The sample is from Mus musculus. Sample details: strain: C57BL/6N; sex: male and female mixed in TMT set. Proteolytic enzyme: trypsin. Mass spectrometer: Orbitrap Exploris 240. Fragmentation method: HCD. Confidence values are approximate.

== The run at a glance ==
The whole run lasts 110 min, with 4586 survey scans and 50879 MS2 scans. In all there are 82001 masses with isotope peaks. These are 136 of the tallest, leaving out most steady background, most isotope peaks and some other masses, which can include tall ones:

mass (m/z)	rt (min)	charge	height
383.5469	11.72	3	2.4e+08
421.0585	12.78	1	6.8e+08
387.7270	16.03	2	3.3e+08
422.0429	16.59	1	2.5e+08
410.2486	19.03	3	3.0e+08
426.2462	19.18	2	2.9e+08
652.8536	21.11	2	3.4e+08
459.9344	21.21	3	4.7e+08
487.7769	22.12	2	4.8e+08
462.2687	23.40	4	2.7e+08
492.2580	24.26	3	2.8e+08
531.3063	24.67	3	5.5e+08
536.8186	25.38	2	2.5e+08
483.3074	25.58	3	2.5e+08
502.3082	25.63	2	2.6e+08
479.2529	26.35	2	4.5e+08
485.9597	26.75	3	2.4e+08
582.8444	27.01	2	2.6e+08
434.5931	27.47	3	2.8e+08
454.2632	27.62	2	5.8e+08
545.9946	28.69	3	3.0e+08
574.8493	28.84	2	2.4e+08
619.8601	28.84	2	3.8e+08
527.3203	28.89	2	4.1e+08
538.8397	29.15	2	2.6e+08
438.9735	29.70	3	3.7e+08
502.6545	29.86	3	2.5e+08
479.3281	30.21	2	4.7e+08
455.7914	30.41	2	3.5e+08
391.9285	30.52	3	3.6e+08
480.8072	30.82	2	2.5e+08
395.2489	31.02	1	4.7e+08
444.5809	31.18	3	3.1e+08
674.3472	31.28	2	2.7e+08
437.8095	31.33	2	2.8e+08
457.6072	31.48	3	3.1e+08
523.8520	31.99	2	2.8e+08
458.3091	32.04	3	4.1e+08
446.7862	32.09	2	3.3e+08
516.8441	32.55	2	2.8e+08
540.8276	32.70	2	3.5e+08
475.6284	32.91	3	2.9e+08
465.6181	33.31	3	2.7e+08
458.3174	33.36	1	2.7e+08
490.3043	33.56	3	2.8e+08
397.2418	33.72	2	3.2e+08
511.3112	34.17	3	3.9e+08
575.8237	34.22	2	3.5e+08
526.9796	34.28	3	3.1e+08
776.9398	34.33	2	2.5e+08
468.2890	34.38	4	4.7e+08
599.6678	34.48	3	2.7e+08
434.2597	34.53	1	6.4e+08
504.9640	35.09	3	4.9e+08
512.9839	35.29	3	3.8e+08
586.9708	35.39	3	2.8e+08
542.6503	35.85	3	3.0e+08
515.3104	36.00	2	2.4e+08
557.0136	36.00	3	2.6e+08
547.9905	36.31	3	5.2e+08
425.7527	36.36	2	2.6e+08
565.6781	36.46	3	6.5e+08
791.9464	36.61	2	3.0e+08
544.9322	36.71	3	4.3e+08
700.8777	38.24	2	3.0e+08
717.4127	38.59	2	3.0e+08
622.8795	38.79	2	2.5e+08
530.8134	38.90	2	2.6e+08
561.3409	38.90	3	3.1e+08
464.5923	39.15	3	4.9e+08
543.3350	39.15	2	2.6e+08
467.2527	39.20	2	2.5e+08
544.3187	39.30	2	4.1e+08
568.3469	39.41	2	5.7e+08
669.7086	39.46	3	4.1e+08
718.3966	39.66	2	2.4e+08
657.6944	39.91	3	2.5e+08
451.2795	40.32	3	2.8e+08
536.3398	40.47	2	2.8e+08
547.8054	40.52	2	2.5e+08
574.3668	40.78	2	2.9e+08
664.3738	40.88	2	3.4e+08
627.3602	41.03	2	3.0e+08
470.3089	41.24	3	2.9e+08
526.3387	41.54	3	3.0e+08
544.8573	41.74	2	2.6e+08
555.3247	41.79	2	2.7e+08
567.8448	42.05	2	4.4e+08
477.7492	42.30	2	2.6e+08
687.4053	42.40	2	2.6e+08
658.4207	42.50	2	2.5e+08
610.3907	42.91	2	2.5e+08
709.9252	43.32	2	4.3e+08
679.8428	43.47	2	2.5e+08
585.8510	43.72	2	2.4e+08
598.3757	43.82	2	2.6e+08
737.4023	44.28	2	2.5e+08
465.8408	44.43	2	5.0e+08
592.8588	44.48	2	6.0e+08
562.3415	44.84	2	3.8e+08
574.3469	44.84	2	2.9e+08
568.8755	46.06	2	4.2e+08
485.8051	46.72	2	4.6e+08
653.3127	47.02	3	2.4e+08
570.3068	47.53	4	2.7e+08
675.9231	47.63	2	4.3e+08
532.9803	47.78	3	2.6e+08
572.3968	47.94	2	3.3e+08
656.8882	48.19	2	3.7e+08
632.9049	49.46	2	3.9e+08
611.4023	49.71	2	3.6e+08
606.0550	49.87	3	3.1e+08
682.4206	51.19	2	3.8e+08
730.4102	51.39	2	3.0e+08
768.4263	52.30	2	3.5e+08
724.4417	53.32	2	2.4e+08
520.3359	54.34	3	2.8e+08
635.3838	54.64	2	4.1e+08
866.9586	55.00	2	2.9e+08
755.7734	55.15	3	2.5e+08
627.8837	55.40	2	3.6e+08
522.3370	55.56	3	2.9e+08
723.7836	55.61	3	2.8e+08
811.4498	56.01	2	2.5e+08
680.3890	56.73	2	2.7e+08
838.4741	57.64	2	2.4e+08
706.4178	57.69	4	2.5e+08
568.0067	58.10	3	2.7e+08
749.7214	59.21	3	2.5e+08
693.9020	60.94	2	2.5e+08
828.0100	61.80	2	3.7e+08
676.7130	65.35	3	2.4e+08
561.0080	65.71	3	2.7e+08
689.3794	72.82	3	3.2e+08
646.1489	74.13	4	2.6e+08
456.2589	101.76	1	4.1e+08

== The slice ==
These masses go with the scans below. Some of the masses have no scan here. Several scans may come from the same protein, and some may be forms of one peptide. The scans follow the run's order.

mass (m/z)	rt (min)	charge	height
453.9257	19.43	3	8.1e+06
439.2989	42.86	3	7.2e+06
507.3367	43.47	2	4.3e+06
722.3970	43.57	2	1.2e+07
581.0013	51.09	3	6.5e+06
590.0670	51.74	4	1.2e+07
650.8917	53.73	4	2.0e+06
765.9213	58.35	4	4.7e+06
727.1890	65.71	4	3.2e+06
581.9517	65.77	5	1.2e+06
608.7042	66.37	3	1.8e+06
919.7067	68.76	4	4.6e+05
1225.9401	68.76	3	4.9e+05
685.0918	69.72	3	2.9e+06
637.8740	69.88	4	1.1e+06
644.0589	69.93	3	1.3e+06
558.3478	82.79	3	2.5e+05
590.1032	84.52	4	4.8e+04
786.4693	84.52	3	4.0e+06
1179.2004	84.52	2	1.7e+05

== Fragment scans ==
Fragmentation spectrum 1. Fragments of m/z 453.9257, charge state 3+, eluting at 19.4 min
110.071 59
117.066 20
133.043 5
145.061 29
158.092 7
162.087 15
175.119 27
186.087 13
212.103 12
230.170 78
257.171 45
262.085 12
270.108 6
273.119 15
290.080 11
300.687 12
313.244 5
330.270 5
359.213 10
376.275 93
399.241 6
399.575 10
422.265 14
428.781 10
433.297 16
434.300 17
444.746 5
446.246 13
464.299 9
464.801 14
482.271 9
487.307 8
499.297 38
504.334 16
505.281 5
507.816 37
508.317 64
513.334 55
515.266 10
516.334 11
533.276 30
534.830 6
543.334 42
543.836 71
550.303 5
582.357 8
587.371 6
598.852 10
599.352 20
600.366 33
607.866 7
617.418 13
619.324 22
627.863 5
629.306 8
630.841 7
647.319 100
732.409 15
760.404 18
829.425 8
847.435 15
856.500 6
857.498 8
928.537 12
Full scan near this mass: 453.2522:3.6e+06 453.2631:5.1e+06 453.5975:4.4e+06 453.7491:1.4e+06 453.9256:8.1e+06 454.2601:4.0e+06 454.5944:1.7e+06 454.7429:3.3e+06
Ranked matches:
1. [TMT6plex]-ESSNLSHK[TMT6plex] (confident)
From: L-gulonolactone oxidase (Gulo, P58710)
Peak identities: 376.275 [y1] | 513.334 [y2] | 257.171 [y2++] | 600.366 [y3] | 300.687 [y3++] | 359.213 [b1] | 446.246 [b2] | 533.276 [b3] | 647.319 [b4] | 760.404 [b5] | 847.435 [b6] | 582.357 [y3-H2O] | 515.266 [b3-H2O] | 629.306 [b4-H2O] | 829.425 [b6-H2O] | 505.281 [a3] | 619.324 [a4] | 732.409 [a5] | 110.071 [imm. H] | 230.170 [whole tag]

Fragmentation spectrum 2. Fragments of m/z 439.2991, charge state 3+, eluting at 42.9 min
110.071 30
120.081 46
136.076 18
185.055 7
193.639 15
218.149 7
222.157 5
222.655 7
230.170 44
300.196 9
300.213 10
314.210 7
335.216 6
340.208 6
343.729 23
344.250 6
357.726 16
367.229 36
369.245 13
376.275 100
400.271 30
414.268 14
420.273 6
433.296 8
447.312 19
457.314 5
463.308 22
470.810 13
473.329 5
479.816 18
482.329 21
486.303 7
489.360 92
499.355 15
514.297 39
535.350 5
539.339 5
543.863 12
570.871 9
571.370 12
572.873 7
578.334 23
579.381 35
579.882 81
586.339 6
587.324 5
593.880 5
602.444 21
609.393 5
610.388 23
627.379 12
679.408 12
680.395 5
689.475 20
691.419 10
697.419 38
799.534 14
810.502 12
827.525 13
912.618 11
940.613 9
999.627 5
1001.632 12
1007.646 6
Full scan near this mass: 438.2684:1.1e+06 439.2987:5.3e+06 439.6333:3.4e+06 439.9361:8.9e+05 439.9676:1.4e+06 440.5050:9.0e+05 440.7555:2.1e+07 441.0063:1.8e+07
Ranked matches:
1. [TMT6plex]-RLQSLLK[TMT6plex] (fairly confident)
From: Aldehyde dehydrogenase family 3 member A2 (Aldh3a2, P47740) (or a close relative)
Peak identities: 376.275 [y1] | 489.360 [y2] | 602.444 [y3] | 689.475 [y4] | 193.639 [b1++] | 499.355 [b2] | 314.210 [b3++] | 357.726 [b4++] | 827.525 [b5] | 414.268 [b5++] | 940.613 [b6] | 470.810 [b6++] | 482.329 [b2-NH3] | 610.388 [b3-NH3] | 697.419 [b4-NH3] | 810.502 [b5-NH3] | 799.534 [a5] | 912.618 [a6] | 433.296 [precursor-H2O+++] | 230.170 [whole tag]

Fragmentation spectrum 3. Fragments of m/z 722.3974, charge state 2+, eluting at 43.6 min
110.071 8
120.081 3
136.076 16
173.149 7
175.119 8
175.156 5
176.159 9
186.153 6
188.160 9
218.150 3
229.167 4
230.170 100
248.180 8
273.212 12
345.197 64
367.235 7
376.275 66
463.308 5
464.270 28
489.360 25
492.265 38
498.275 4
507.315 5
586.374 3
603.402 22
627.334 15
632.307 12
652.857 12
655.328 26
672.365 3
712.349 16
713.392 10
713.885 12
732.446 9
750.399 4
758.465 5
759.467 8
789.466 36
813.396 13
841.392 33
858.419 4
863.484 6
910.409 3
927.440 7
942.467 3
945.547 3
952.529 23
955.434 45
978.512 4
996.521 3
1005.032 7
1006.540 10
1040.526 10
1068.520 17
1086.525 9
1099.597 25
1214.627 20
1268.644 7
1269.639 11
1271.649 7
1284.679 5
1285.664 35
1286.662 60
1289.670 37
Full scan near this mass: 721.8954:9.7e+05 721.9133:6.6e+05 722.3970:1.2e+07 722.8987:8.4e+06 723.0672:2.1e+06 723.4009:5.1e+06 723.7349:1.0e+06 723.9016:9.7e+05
Ranked matches:
1. [TMT6plex]-DFYGENIK[TMT6plex] (confident)
From: Aldehyde dehydrogenase family 3 member A2 (Aldh3a2, P47740)
Peak identities: 376.275 [y1] | 489.360 [y2] | 603.402 [y3] | 732.446 [y4] | 789.466 [y5] | 952.529 [y6] | 1099.597 [y7] | 345.197 [b1] | 492.265 [b2] | 655.328 [b3] | 712.349 [b4] | 841.392 [b5] | 955.434 [b6] | 1068.520 [b7] | 586.374 [y3-NH3] | 464.270 [a2] | 627.334 [a3] | 813.396 [a5] | 927.440 [a6] | 1040.526 [a7] | 713.392 [precursor-H2O++] | 713.885 [precursor-NH3++] | 120.081 [imm. F] | 136.076 [imm. Y] | 230.170 [whole tag]

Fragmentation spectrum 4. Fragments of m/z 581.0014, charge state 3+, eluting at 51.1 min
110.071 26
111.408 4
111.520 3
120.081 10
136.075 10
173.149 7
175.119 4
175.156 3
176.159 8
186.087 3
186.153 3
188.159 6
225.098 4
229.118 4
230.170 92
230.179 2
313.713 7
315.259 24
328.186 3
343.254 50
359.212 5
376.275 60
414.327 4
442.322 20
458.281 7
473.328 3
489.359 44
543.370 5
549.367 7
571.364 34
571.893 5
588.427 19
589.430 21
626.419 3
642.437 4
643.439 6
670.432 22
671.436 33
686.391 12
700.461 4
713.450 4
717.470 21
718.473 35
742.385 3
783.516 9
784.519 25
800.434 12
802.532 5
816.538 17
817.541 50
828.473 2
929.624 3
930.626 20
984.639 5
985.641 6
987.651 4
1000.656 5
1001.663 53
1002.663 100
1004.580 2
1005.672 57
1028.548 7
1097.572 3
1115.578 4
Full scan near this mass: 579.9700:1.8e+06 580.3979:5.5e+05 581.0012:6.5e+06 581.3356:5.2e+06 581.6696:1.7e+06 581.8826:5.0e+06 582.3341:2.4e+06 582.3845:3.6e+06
Ranked matches:
1. [TMT6plex]-EVLDNLDSHLK[TMT6plex] (confident)
From: L-gulonolactone oxidase (Gulo, P58710)
Peak identities: 376.275 [y1] | 489.359 [y2] | 626.419 [y3] | 313.713 [y3++] | 713.450 [y4] | 828.473 [y5] | 359.212 [b1] | 458.281 [b2] | 571.364 [b3] | 686.391 [b4] | 800.434 [b5] | 1028.548 [b7] | 1115.578 [b8] | 1097.572 [b8-H2O] | 543.370 [a3] | 328.186 [int VLD] | 110.071 [imm. H] | 230.170 [whole tag]

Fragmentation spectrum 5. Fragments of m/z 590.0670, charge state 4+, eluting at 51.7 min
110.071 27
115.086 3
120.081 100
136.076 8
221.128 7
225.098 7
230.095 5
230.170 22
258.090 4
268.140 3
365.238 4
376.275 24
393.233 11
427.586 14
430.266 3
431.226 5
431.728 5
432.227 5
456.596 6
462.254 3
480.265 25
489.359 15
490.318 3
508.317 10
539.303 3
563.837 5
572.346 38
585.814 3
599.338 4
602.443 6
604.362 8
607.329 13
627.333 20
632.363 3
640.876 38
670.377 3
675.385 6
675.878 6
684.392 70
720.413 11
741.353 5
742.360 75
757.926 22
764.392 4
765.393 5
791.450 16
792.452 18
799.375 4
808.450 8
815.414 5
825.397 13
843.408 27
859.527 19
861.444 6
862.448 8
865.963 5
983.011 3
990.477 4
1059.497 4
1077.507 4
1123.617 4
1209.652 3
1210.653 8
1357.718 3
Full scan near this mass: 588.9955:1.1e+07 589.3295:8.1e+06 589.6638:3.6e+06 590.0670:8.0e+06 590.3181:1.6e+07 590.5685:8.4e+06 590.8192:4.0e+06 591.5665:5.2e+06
Ranked matches:
1. [TMT6plex]-YSFDTFSHQRPC[Carbamidomethyl]LLK[TMT6plex] (confident)
From: Aldehyde dehydrogenase family 3 member A2 (Aldh3a2, P47740)
Peak identities: 376.275 [y1] | 489.359 [y2] | 602.443 [y3] | 859.527 [y5] | 430.266 [y5++] | 508.317 [y6++] | 572.346 [y7++] | 640.876 [y8++] | 427.586 [y8+++] | 684.392 [y9++] | 456.596 [y9+++] | 757.926 [y10++] | 808.450 [y11++] | 539.303 [y11+++] | 865.963 [y12++] | 983.011 [y14++] | 393.233 [b1] | 480.265 [b2] | 627.333 [b3] | 742.360 [b4] | 843.408 [b5] | 990.477 [b6] | 1077.507 [b7] | 563.837 [y7-NH3++] | 632.363 [y8-NH3++] | 675.385 [y9-H2O++] | 675.878 [y9-NH3++] | 462.254 [b2-H2O] | 825.397 [b5-H2O] | 1059.497 [b7-H2O] | 741.353 [b10-NH3++] | 365.238 [a1] | 599.338 [a3] | 815.414 [a5] | 585.814 [precursor-NH3++++] | 225.098 [int SH] | 230.095 [int PC[Carbamidomethyl]-CO] | 258.090 [int PC[Carbamidomethyl]] | 110.071 [imm. H] | 120.081 [imm. F] | 136.076 [imm. Y] | 230.170 [whole tag]

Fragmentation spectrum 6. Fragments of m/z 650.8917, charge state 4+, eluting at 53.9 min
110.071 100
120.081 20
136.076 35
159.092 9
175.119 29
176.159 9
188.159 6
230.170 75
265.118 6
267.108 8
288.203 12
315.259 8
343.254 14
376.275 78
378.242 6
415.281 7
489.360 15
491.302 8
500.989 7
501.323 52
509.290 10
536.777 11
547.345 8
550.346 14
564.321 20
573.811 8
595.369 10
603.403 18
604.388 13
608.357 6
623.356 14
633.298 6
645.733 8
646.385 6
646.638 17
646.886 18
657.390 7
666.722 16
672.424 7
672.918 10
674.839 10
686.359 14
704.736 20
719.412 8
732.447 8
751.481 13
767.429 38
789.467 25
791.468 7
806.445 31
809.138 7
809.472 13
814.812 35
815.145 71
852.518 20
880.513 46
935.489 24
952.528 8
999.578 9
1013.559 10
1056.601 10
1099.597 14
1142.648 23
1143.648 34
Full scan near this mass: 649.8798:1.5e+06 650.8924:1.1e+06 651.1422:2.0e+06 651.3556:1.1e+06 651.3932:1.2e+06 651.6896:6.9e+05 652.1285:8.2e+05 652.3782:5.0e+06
Relative to scan 3, the neutral mass is about 1156.76 Da heavier. Shared peaks include scan 3's y1, y2, y3, y4, y5, y6 and y7.
Ranked matches:
1. [TMT6plex]-IK[TMT6plex]ETVK[TMT6plex]DFYGENIK[TMT6plex] (confident)
From: Aldehyde dehydrogenase family 3 member A2 (Aldh3a2, P47740)
Peak identities: 376.275 [y1] | 489.360 [y2] | 603.403 [y3] | 732.447 [y4] | 789.467 [y5] | 952.528 [y6] | 1099.597 [y7] | 343.254 [b1] | 415.281 [b3++] | 751.481 [b7++] | 501.323 [b7+++] | 550.346 [b8+++] | 999.578 [b11++] | 666.722 [b11+++] | 1056.601 [b12++] | 704.736 [b12+++] | 315.259 [a1] | 646.385 [precursor-H2O++++] | 646.638 [precursor-NH3++++] | 120.081 [imm. F] | 136.076 [imm. Y] | 230.170 [whole tag] | 646.886 [precursor-NH3++++ 13C]

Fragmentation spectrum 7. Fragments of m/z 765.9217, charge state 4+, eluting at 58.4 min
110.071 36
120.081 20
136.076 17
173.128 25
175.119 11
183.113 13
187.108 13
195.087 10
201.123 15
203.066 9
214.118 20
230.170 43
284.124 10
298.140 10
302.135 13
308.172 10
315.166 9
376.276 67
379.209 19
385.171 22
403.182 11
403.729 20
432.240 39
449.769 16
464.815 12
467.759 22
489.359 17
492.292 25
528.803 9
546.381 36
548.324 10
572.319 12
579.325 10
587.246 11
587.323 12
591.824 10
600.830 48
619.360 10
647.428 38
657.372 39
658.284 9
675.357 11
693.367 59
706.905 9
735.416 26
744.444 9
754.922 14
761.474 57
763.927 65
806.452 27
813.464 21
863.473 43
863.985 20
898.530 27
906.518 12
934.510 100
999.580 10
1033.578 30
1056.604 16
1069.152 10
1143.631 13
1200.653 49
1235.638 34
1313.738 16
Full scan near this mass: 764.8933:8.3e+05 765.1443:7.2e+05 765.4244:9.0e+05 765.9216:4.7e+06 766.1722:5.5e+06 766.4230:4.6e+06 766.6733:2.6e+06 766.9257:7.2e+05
Ranked matches:
1. HGLALSNLGAVSDVTVGGVIGSGTHNTGIK[TMT6plex] (confident)
From: L-gulonolactone oxidase (Gulo, P58710)
Peak identities: 376.276 [y1] | 489.359 [y2] | 546.381 [y3] | 647.428 [y4] | 761.474 [y5] | 898.530 [y6] | 449.769 [y6++] | 999.580 [y7] | 1056.604 [y8] | 528.803 [y8++] | 1143.631 [y9] | 572.319 [y9++] | 1200.653 [y10] | 600.830 [y10++] | 1313.738 [y11] | 657.372 [y11++] | 706.905 [y12++] | 735.416 [y13++] | 763.927 [y14++] | 813.464 [y15++] | 863.985 [y16++] | 195.087 [b2] | 308.172 [b3] | 379.209 [b4] | 492.292 [b5] | 579.325 [b6] | 693.367 [b7] | 806.452 [b8] | 403.729 [b8++] | 863.473 [b9] | 432.240 [b9++] | 934.510 [b10] | 467.759 [b10++] | 1033.578 [b11] | 1235.638 [b13] | 744.444 [y5-NH3] | 591.824 [y10-H2O++] | 754.922 [y14-H2O++] | 675.357 [b7-H2O] | 906.518 [a10] | 173.128 [int LS-CO] | 183.113 [int LS-H2O] | 187.108 [int VS] | 201.123 [int LS] | 203.066 [int SD] | 214.118 [int VGG] | 284.124 [int VSD-H2O] | 302.135 [int VSD] | 315.166 [int LSN] | 403.182 [int SDVT] | 110.071 [imm. H] | 230.170 [whole tag]

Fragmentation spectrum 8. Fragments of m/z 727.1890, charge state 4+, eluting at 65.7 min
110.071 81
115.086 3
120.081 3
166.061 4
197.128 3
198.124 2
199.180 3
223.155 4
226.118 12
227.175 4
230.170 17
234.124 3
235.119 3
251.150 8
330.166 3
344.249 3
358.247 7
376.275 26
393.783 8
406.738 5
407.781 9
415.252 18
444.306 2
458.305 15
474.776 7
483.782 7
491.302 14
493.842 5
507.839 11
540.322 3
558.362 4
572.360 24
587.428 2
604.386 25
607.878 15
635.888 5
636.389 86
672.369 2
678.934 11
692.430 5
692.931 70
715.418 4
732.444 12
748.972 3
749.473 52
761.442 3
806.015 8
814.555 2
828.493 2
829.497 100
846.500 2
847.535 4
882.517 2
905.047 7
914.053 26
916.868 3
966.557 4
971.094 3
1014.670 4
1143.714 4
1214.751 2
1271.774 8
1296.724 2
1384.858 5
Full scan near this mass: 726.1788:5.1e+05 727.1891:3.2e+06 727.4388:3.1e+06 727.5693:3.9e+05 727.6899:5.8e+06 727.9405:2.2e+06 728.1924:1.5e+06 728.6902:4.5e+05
Ranked matches:
1. [TMT6plex]-K[TMT6plex]QVTVEAGILLTDLHPQLDK[TMT6plex] (confident)
From: L-gulonolactone oxidase (Gulo, P58710)
Peak identities: 376.275 [y1] | 491.302 [y2] | 604.386 [y3] | 732.444 [y4] | 829.497 [y5] | 415.252 [y5++] | 966.557 [y6] | 483.782 [y6++] | 540.322 [y7++] | 761.442 [y11++] | 846.500 [y13++] | 587.428 [b1] | 358.247 [b2++] | 814.555 [b3] | 407.781 [b3++] | 458.305 [b4++] | 1014.670 [b5] | 507.839 [b5++] | 1143.714 [b6] | 572.360 [b6++] | 1214.751 [b7] | 607.878 [b7++] | 1271.774 [b8] | 636.389 [b8++] | 1384.858 [b9] | 692.931 [b9++] | 749.473 [b10++] | 806.015 [b11++] | 914.053 [b13++] | 715.418 [y4-NH3] | 406.738 [y5-NH3++] | 474.776 [y6-H2O++] | 847.535 [b12-H2O++] | 905.047 [b13-H2O++] | 198.124 [int PQ-CO] | 199.180 [int IL-CO] | 223.155 [int LH-CO] | 226.118 [int PQ] | 227.175 [int IL] | 235.119 [int HP] | 251.150 [int LH] | 330.166 [int TVE] | 110.071 [imm. H] | 230.170 [whole tag]

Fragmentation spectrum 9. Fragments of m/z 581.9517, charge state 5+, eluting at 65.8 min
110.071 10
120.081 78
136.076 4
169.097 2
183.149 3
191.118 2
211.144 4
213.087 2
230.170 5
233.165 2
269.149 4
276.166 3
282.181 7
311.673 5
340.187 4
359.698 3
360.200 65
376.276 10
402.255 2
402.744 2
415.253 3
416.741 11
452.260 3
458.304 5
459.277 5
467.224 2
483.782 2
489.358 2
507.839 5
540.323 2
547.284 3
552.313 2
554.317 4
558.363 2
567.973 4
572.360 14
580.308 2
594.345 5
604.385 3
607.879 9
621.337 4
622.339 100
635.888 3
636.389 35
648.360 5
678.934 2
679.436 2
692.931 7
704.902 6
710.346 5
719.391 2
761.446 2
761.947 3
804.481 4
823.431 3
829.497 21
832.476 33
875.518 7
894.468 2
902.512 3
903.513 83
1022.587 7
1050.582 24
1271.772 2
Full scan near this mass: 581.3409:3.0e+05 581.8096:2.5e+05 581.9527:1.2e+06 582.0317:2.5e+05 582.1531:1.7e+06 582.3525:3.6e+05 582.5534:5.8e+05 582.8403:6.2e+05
Same neutral mass as scan 8, in a different charge state and at about the same time. Recurring here: scan 8's b9++, y1, y3, y5, y5++, y6++, y7++ and y11++.
Ranked matches:
1. [TMT6plex]-K[TMT6plex]QVTVEAGILLTDLHPQLDK[TMT6plex] (confident)
From: L-gulonolactone oxidase (Gulo, P58710)
Peak identities: 376.276 [y1] | 604.385 [y3] | 829.497 [y5] | 415.253 [y5++] | 483.782 [y6++] | 540.323 [y7++] | 648.360 [y9++] | 704.902 [y10++] | 761.446 [y11++] | 458.304 [b4++] | 507.839 [b5++] | 572.360 [b6++] | 607.879 [b7++] | 1271.772 [b8] | 636.389 [b8++] | 692.931 [b9++] | 467.224 [int TDLH] | 110.071 [imm. H] | 230.170 [whole tag] | 761.947 [y11++ 13C]

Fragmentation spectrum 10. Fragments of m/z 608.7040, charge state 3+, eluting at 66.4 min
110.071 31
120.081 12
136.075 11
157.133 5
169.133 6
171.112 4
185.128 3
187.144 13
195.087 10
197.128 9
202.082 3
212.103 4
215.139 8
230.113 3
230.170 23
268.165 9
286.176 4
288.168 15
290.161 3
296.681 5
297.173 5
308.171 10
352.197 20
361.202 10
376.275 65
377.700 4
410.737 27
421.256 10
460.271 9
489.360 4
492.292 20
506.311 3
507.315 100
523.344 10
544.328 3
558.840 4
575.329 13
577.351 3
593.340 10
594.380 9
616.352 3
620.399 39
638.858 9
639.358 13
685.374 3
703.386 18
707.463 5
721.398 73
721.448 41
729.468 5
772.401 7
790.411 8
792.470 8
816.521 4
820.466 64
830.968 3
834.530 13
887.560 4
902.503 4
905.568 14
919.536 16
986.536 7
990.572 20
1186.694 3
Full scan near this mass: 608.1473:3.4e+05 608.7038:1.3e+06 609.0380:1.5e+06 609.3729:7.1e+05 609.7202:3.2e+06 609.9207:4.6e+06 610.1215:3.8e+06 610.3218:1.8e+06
Ranked matches:
1. HGILATQVVALTLMK[TMT6plex] (confident)
From: L-gulonolactone oxidase (Gulo, P58710)
Peak identities: 376.275 [y1] | 507.315 [y2] | 620.399 [y3] | 721.448 [y4] | 834.530 [y5] | 905.568 [y6] | 195.087 [b2] | 308.171 [b3] | 421.256 [b4] | 492.292 [b5] | 593.340 [b6] | 297.173 [b6++] | 721.398 [b7] | 361.202 [b7++] | 820.466 [b8] | 410.737 [b8++] | 919.536 [b9] | 460.271 [b9++] | 990.572 [b10] | 816.521 [y5-H2O] | 887.560 [y6-H2O] | 290.161 [b3-H2O] | 575.329 [b6-H2O] | 288.168 [b6-H2O++] | 703.386 [b7-H2O] | 352.197 [b7-H2O++] | 902.503 [b9-NH3] | 1186.694 [b12-H2O] | 792.470 [a8] | 157.133 [int LA-CO] | 171.112 [int GI] | 185.128 [int LA] | 187.144 [int LT-CO] | 197.128 [int LT-H2O] | 212.103 [int TQ-H2O] | 215.139 [int LT] | 230.113 [int TQ] | 268.165 [int LAT-H2O] | 286.176 [int LAT] | 110.071 [imm. H] | 230.170 [whole tag]

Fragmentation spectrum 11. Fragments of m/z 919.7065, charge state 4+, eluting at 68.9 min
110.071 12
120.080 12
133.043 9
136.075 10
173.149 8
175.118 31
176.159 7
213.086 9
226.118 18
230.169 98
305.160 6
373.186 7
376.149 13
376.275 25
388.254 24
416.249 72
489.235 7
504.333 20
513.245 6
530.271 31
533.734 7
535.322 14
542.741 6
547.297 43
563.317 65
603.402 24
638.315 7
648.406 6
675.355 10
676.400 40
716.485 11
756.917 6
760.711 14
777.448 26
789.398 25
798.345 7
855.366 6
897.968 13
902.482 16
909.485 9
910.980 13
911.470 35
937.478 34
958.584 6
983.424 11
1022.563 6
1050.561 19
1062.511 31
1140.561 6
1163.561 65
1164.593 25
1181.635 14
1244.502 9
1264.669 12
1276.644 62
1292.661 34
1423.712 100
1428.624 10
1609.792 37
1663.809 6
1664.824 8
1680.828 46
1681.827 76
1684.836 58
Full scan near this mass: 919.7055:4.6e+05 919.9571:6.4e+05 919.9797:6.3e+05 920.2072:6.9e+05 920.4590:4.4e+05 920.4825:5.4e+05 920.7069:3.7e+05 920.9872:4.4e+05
Ranked matches:
1. [TMT6plex]-YMNC[Carbamidomethyl]GQTC[Carbamidomethyl]IAPDYILC[Carbamidomethyl]EASLQNQIVQK[TMT6plex] (fairly confident)
From: Aldehyde dehydrogenase family 3 member A2 (Aldh3a2, P47740)
Peak identities: 376.275 [y1] | 504.333 [y2] | 603.402 [y3] | 716.485 [y4] | 958.584 [y6] | 638.315 [b3] | 798.345 [b4] | 855.366 [b5] | 983.424 [b6] | 1244.502 [b8] | 1428.624 [b10] | 133.043 [imm. C(cam)] | 136.075 [imm. Y] | 230.169 [whole tag]
Probable co-eluting peptide: [TMT6plex]-WFLTC[Carbamidomethyl]INQPQFR, charge 2, m/z 919.98; its peaks: 175.118 [y1] | 547.297 [y4] | 563.317 [b2] | 675.355 [y5] | 676.400 [b3] | 777.448 [b4] | 789.398 [y6] | 902.482 [y7] | 937.478 [b5] | 1050.561 [b6] | 1062.511 [y8] | 1163.561 [y9] | 1276.644 [y10] | 1292.661 [b8] | 1423.712 [y11]

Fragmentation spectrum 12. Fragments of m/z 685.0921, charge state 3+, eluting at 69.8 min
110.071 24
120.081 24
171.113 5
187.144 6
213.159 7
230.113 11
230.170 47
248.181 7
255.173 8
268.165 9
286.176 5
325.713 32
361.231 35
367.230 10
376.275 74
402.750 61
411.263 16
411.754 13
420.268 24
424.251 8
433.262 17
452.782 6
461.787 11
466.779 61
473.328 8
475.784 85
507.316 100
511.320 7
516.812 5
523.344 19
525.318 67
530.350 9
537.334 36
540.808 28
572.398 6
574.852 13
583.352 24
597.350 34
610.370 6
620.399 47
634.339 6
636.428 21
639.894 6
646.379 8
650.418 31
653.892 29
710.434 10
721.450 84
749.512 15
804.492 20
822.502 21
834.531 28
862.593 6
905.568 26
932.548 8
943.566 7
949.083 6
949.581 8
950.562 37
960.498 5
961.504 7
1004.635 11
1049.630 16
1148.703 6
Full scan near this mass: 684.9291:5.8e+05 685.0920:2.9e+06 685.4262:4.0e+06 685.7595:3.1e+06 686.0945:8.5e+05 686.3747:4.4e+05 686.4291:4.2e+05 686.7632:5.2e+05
Against scan 10, this peptide measures about 229.16 Da heavier. Recurring here: that scan's y1, y2, y3, y5 and y6. Moved by the same mass: that scan's b2 to 424.251, b3 to 537.334, b4 to 650.418, b5 to 721.450, b6 to 822.502.
Ranked matches:
1. [TMT6plex]-HGILATQVVALTLMK[TMT6plex] (confident)
From: L-gulonolactone oxidase (Gulo, P58710)
Peak identities: 376.275 [y1] | 507.316 [y2] | 620.399 [y3] | 834.531 [y5] | 905.568 [y6] | 1004.635 [y7] | 367.230 [b1] | 424.251 [b2] | 537.334 [b3] | 650.418 [b4] | 325.713 [b4++] | 721.450 [b5] | 361.231 [b5++] | 822.502 [b6] | 411.754 [b6++] | 950.562 [b7] | 475.784 [b7++] | 1049.630 [b8] | 525.318 [b8++] | 1148.703 [b9] | 574.852 [b9++] | 610.370 [b10++] | 804.492 [b6-H2O] | 402.750 [b6-H2O++] | 932.548 [b7-H2O] | 466.779 [b7-H2O++] | 171.113 [int GI] | 230.113 [int TQ] | 268.165 [int LAT-H2O] | 286.176 [int LAT] | 110.071 [imm. H] | 230.170 [whole tag]

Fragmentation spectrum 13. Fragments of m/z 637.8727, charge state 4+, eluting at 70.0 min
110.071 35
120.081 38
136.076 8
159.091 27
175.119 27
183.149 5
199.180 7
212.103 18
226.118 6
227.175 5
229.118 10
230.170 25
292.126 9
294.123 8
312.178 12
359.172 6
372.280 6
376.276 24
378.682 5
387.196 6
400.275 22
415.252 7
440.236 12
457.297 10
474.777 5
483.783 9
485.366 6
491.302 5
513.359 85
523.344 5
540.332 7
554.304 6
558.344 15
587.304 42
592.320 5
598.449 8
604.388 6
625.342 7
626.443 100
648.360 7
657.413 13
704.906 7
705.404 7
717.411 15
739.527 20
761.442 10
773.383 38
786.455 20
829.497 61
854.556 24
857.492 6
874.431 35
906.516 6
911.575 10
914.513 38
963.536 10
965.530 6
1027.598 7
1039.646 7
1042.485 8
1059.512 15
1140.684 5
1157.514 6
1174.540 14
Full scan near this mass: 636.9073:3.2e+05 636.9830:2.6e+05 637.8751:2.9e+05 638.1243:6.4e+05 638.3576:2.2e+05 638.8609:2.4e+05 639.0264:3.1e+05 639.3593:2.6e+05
Compared with scan 9, this peptide measures about 357.26 Da lighter. The peaks in common include that scan's y1, y3, y5, y5++, y6++, y9++, y10++ and y11++. Moved by the same mass: scan 9's b8 to 914.513 (b7 here).
Ranked matches:
1. [TMT6plex]-QVTVEAGILLTDLHPQLDK[TMT6plex] (confident)
From: L-gulonolactone oxidase (Gulo, P58710)
Peak identities: 376.276 [y1] | 491.302 [y2] | 604.388 [y3] | 829.497 [y5] | 415.252 [y5++] | 483.783 [y6++] | 648.360 [y9++] | 704.906 [y10++] | 761.442 [y11++] | 457.297 [b2] | 558.344 [b3] | 657.413 [b4] | 786.455 [b5] | 857.492 [b6] | 914.513 [b7] | 1027.598 [b8] | 1140.684 [b9] | 474.777 [y6-H2O++] | 110.071 [imm. H] | 230.170 [whole tag] | 705.404 [y10++ 13C]

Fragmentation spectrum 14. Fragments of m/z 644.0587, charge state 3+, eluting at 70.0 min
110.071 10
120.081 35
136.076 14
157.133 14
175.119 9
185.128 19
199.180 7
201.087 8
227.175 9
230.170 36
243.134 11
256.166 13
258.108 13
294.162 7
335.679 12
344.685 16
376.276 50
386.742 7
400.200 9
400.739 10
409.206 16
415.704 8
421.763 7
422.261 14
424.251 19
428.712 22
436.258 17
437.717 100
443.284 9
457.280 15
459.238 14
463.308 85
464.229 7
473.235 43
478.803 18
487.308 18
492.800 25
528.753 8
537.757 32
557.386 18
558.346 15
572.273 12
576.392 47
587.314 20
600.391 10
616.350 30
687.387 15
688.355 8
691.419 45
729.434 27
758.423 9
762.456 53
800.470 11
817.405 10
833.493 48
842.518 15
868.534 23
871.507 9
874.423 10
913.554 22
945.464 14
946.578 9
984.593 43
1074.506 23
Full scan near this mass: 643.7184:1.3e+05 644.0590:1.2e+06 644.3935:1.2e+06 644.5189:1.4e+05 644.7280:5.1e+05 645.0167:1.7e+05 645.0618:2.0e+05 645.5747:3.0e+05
Ranked matches:
1. EK[TMT6plex]EILAAIAADLSK[TMT6plex] (fairly confident)
From: Aldehyde dehydrogenase family 3 member A2 (Aldh3a2, P47740)
Peak identities: 376.276 [y1] | 463.308 [y2] | 576.392 [y3] | 691.419 [y4] | 762.456 [y5] | 833.493 [y6] | 946.578 [y7] | 487.308 [b2] | 616.350 [b3] | 729.434 [b4] | 842.518 [b5] | 421.763 [b5++] | 913.554 [b6] | 457.280 [b6++] | 984.593 [b7] | 492.800 [b7++] | 157.133 [int LA-CO] | 185.128 [int LA] | 199.180 [int IL-CO] | 227.175 [int IL] | 243.134 [int EI] | 256.166 [int LAA] | 258.108 [int AAD] | 600.391 [int K[TMT6plex]EI] | 230.170 [whole tag]

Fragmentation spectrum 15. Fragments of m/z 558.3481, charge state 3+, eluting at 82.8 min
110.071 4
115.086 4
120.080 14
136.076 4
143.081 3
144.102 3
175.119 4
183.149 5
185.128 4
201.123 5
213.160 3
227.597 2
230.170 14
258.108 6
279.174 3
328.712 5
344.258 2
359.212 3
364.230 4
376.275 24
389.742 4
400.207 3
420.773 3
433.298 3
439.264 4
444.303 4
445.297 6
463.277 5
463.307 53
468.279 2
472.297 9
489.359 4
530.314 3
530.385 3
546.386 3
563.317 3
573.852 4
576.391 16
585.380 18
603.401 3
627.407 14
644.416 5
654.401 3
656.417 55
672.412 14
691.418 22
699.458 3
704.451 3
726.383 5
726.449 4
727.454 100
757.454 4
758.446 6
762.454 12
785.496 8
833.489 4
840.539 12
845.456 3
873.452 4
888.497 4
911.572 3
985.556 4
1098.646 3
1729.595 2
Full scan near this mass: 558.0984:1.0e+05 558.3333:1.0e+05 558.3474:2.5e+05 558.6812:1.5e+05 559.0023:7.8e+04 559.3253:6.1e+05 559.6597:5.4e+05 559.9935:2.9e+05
Compared with scan 14, this peptide measures about 257.13 Da lighter. The peaks in common include scan 14's y1, y2, y3, y4, y5 and y6. Shifted by that mass: that scan's b3 to 359.212 (b1 here), b4 to 472.297 (b2 here), b5 to 585.380 (b3 here), b6 to 656.417 (b4 here), b7 to 727.454 (b5 here).
Ranked matches:
1. [TMT6plex]-EILAAIAADLSK[TMT6plex] (confident)
From: Aldehyde dehydrogenase family 3 member A2 (Aldh3a2, P47740)
Peak identities: 376.275 [y1] | 463.307 [y2] | 576.391 [y3] | 691.418 [y4] | 762.454 [y5] | 833.489 [y6] | 359.212 [b1] | 472.297 [b2] | 585.380 [b3] | 656.417 [b4] | 727.454 [b5] | 840.539 [b6] | 911.572 [b7] | 445.297 [y2-H2O] | 444.303 [a2] | 699.458 [a5] | 115.086 [int AA-CO] | 143.081 [int AA] | 185.128 [int LA] | 201.123 [int LS] | 258.108 [int AAD] | 230.170 [whole tag]
Probable co-eluting peptide: [TMT6plex]-IESILMSLPLTAR, charge 3, m/z 558.33; its peaks: 175.119 [y1] | 672.412 [b4] | 757.454 [y7] | 785.496 [b5] | 888.497 [y8]

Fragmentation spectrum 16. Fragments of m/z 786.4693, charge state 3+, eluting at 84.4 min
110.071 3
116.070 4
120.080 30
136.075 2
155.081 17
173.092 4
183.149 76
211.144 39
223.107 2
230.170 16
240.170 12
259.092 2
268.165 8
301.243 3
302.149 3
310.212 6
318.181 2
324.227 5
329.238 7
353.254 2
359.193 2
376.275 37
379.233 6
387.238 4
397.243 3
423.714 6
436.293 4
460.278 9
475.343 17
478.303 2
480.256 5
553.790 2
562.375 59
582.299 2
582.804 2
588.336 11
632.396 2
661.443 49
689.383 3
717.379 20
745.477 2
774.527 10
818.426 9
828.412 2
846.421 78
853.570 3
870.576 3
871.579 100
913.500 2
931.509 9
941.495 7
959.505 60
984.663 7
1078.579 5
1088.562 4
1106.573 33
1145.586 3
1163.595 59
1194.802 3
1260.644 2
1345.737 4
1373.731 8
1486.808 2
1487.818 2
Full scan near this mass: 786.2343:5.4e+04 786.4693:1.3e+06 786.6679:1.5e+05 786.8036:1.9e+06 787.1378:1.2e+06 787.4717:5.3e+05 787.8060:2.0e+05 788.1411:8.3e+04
Ranked matches:
1. [TMT6plex]-VMQEEIFGPILPIVSVK[TMT6plex] (confident)
From: Aldehyde dehydrogenase family 3 member A2 (Aldh3a2, P47740)
Peak identities: 376.275 [y1] | 475.343 [y2] | 562.375 [y3] | 661.443 [y4] | 774.527 [y5] | 871.579 [y6] | 436.293 [y6++] | 984.663 [y7] | 1194.802 [y9] | 329.238 [b1] | 460.278 [b2] | 588.336 [b3] | 717.379 [b4] | 846.421 [b5] | 959.505 [b6] | 1106.573 [b7] | 1163.595 [b8] | 1260.644 [b9] | 1373.731 [b10] | 1486.808 [b11] | 853.570 [y6-H2O] | 828.412 [b5-H2O] | 941.495 [b6-H2O] | 1088.562 [b7-H2O] | 1145.586 [b8-H2O] | 301.243 [a1] | 689.383 [a4] | 818.426 [a5] | 931.509 [a6] | 1078.579 [a7] | 1345.737 [a10] | 155.081 [int GP] | 183.149 [int PI-CO] | 211.144 [int PI] | 259.092 [int EE] | 268.165 [int GPI] | 302.149 [int FGP] | 310.212 [int PIV] | 318.181 [int IFG] | 324.227 [int PIL] | 397.243 [int PIVS] | 120.080 [imm. F] | 230.170 [whole tag] | 1487.818 [b11 13C]

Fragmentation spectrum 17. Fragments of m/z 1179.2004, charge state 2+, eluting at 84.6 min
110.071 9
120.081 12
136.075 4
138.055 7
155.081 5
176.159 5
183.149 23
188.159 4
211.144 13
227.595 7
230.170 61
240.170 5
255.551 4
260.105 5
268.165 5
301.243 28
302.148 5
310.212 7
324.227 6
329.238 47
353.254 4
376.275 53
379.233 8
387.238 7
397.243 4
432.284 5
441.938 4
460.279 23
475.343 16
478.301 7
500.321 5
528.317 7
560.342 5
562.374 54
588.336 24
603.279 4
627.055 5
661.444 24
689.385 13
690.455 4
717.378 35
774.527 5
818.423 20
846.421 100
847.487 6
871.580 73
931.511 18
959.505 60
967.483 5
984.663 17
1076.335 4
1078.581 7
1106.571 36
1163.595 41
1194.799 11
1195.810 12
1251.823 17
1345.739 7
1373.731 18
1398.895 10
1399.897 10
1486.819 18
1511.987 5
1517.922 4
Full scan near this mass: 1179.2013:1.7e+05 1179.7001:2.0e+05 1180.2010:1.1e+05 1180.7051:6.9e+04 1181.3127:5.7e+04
The same neutral mass as scan 16, in a different charge state and at about the same time. Shared peaks include that scan's y1, y2, y3, y4, y5, y6, y7 and y9.
Ranked matches:
1. [TMT6plex]-VMQEEIFGPILPIVSVK[TMT6plex] (confident)
From: Aldehyde dehydrogenase family 3 member A2 (Aldh3a2, P47740)
Peak identities: 376.275 [y1] | 475.343 [y2] | 562.374 [y3] | 661.444 [y4] | 774.527 [y5] | 871.580 [y6] | 984.663 [y7] | 1194.799 [y9] | 1251.823 [y10] | 1398.895 [y11] | 329.238 [b1] | 460.279 [b2] | 588.336 [b3] | 717.378 [b4] | 846.421 [b5] | 959.505 [b6] | 1106.571 [b7] | 1163.595 [b8] | 1373.731 [b10] | 1486.819 [b11] | 301.243 [a1] | 432.284 [a2] | 560.342 [a3] | 689.385 [a4] | 818.423 [a5] | 931.511 [a6] | 1078.581 [a7] | 1345.739 [a10] | 155.081 [int GP] | 183.149 [int PI-CO] | 211.144 [int PI] | 260.105 [int MQ] | 268.165 [int GPI] | 302.148 [int FGP] | 310.212 [int PIV] | 324.227 [int PIL] | 397.243 [int PIVS] | 120.081 [imm. F] | 230.170 [whole tag] | 1195.810 [y9 13C] | 1399.897 [y11 13C]

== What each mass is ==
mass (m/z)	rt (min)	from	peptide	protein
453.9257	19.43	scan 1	[TMT6plex]-ESSNLSHK[TMT6plex]	Gulo
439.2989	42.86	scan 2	[TMT6plex]-RLQSLLK[TMT6plex]	Aldh3a2 (or a close relative)
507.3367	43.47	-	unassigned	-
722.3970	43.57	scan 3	[TMT6plex]-DFYGENIK[TMT6plex]	Aldh3a2
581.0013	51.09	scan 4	[TMT6plex]-EVLDNLDSHLK[TMT6plex]	Gulo
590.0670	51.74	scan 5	[TMT6plex]-YSFDTFSHQRPC[Carbamidomethyl]LLK[TMT6plex]	Aldh3a2
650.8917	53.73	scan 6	[TMT6plex]-IK[TMT6plex]ETVK[TMT6plex]DFYGENIK[TMT6plex]	Aldh3a2
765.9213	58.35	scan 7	HGLALSNLGAVSDVTVGGVIGSGTHNTGIK[TMT6plex]	Gulo
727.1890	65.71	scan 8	[TMT6plex]-K[TMT6plex]QVTVEAGILLTDLHPQLDK[TMT6plex]	Gulo
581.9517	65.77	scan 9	[TMT6plex]-K[TMT6plex]QVTVEAGILLTDLHPQLDK[TMT6plex]	Gulo
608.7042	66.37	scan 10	HGILATQVVALTLMK[TMT6plex]	Gulo
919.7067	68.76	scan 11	[TMT6plex]-YMNC[Carbamidomethyl]GQTC[Carbamidomethyl]IAPDYILC[Carbamidomethyl]EASLQNQIVQK[TMT6plex]	Aldh3a2
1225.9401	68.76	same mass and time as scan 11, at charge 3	[TMT6plex]-YMNC[Carbamidomethyl]GQTC[Carbamidomethyl]IAPDYILC[Carbamidomethyl]EASLQNQIVQK[TMT6plex]	Aldh3a2
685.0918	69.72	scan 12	[TMT6plex]-HGILATQVVALTLMK[TMT6plex]	Gulo
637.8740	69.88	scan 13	[TMT6plex]-QVTVEAGILLTDLHPQLDK[TMT6plex]	Gulo
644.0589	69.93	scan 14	EK[TMT6plex]EILAAIAADLSK[TMT6plex]	Aldh3a2
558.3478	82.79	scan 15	[TMT6plex]-EILAAIAADLSK[TMT6plex]	Aldh3a2
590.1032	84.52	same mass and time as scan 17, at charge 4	[TMT6plex]-VMQEEIFGPILPIVSVK[TMT6plex]	Aldh3a2
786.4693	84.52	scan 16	[TMT6plex]-VMQEEIFGPILPIVSVK[TMT6plex]	Aldh3a2
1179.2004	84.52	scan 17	[TMT6plex]-VMQEEIFGPILPIVSVK[TMT6plex]	Aldh3a2

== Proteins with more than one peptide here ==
- Scans 1, 4, 7, 8, 9, 10, 12 and 13: 6 peptides of L-gulonolactone oxidase (Gulo, P58710). These scans cover residues 83-147, 201-211 and 287-294 of its 440 residues.
- Scans 2, 3, 5, 6, 11, 14, 15, 16 and 17: 8 peptides of Aldehyde dehydrogenase family 3 member A2 (Aldh3a2, P47740). These scans cover residues 38-51, 234-274, 290-296, 327-343 and 414-428 of its 484 residues. 1 of the peptides could also come from a close relative.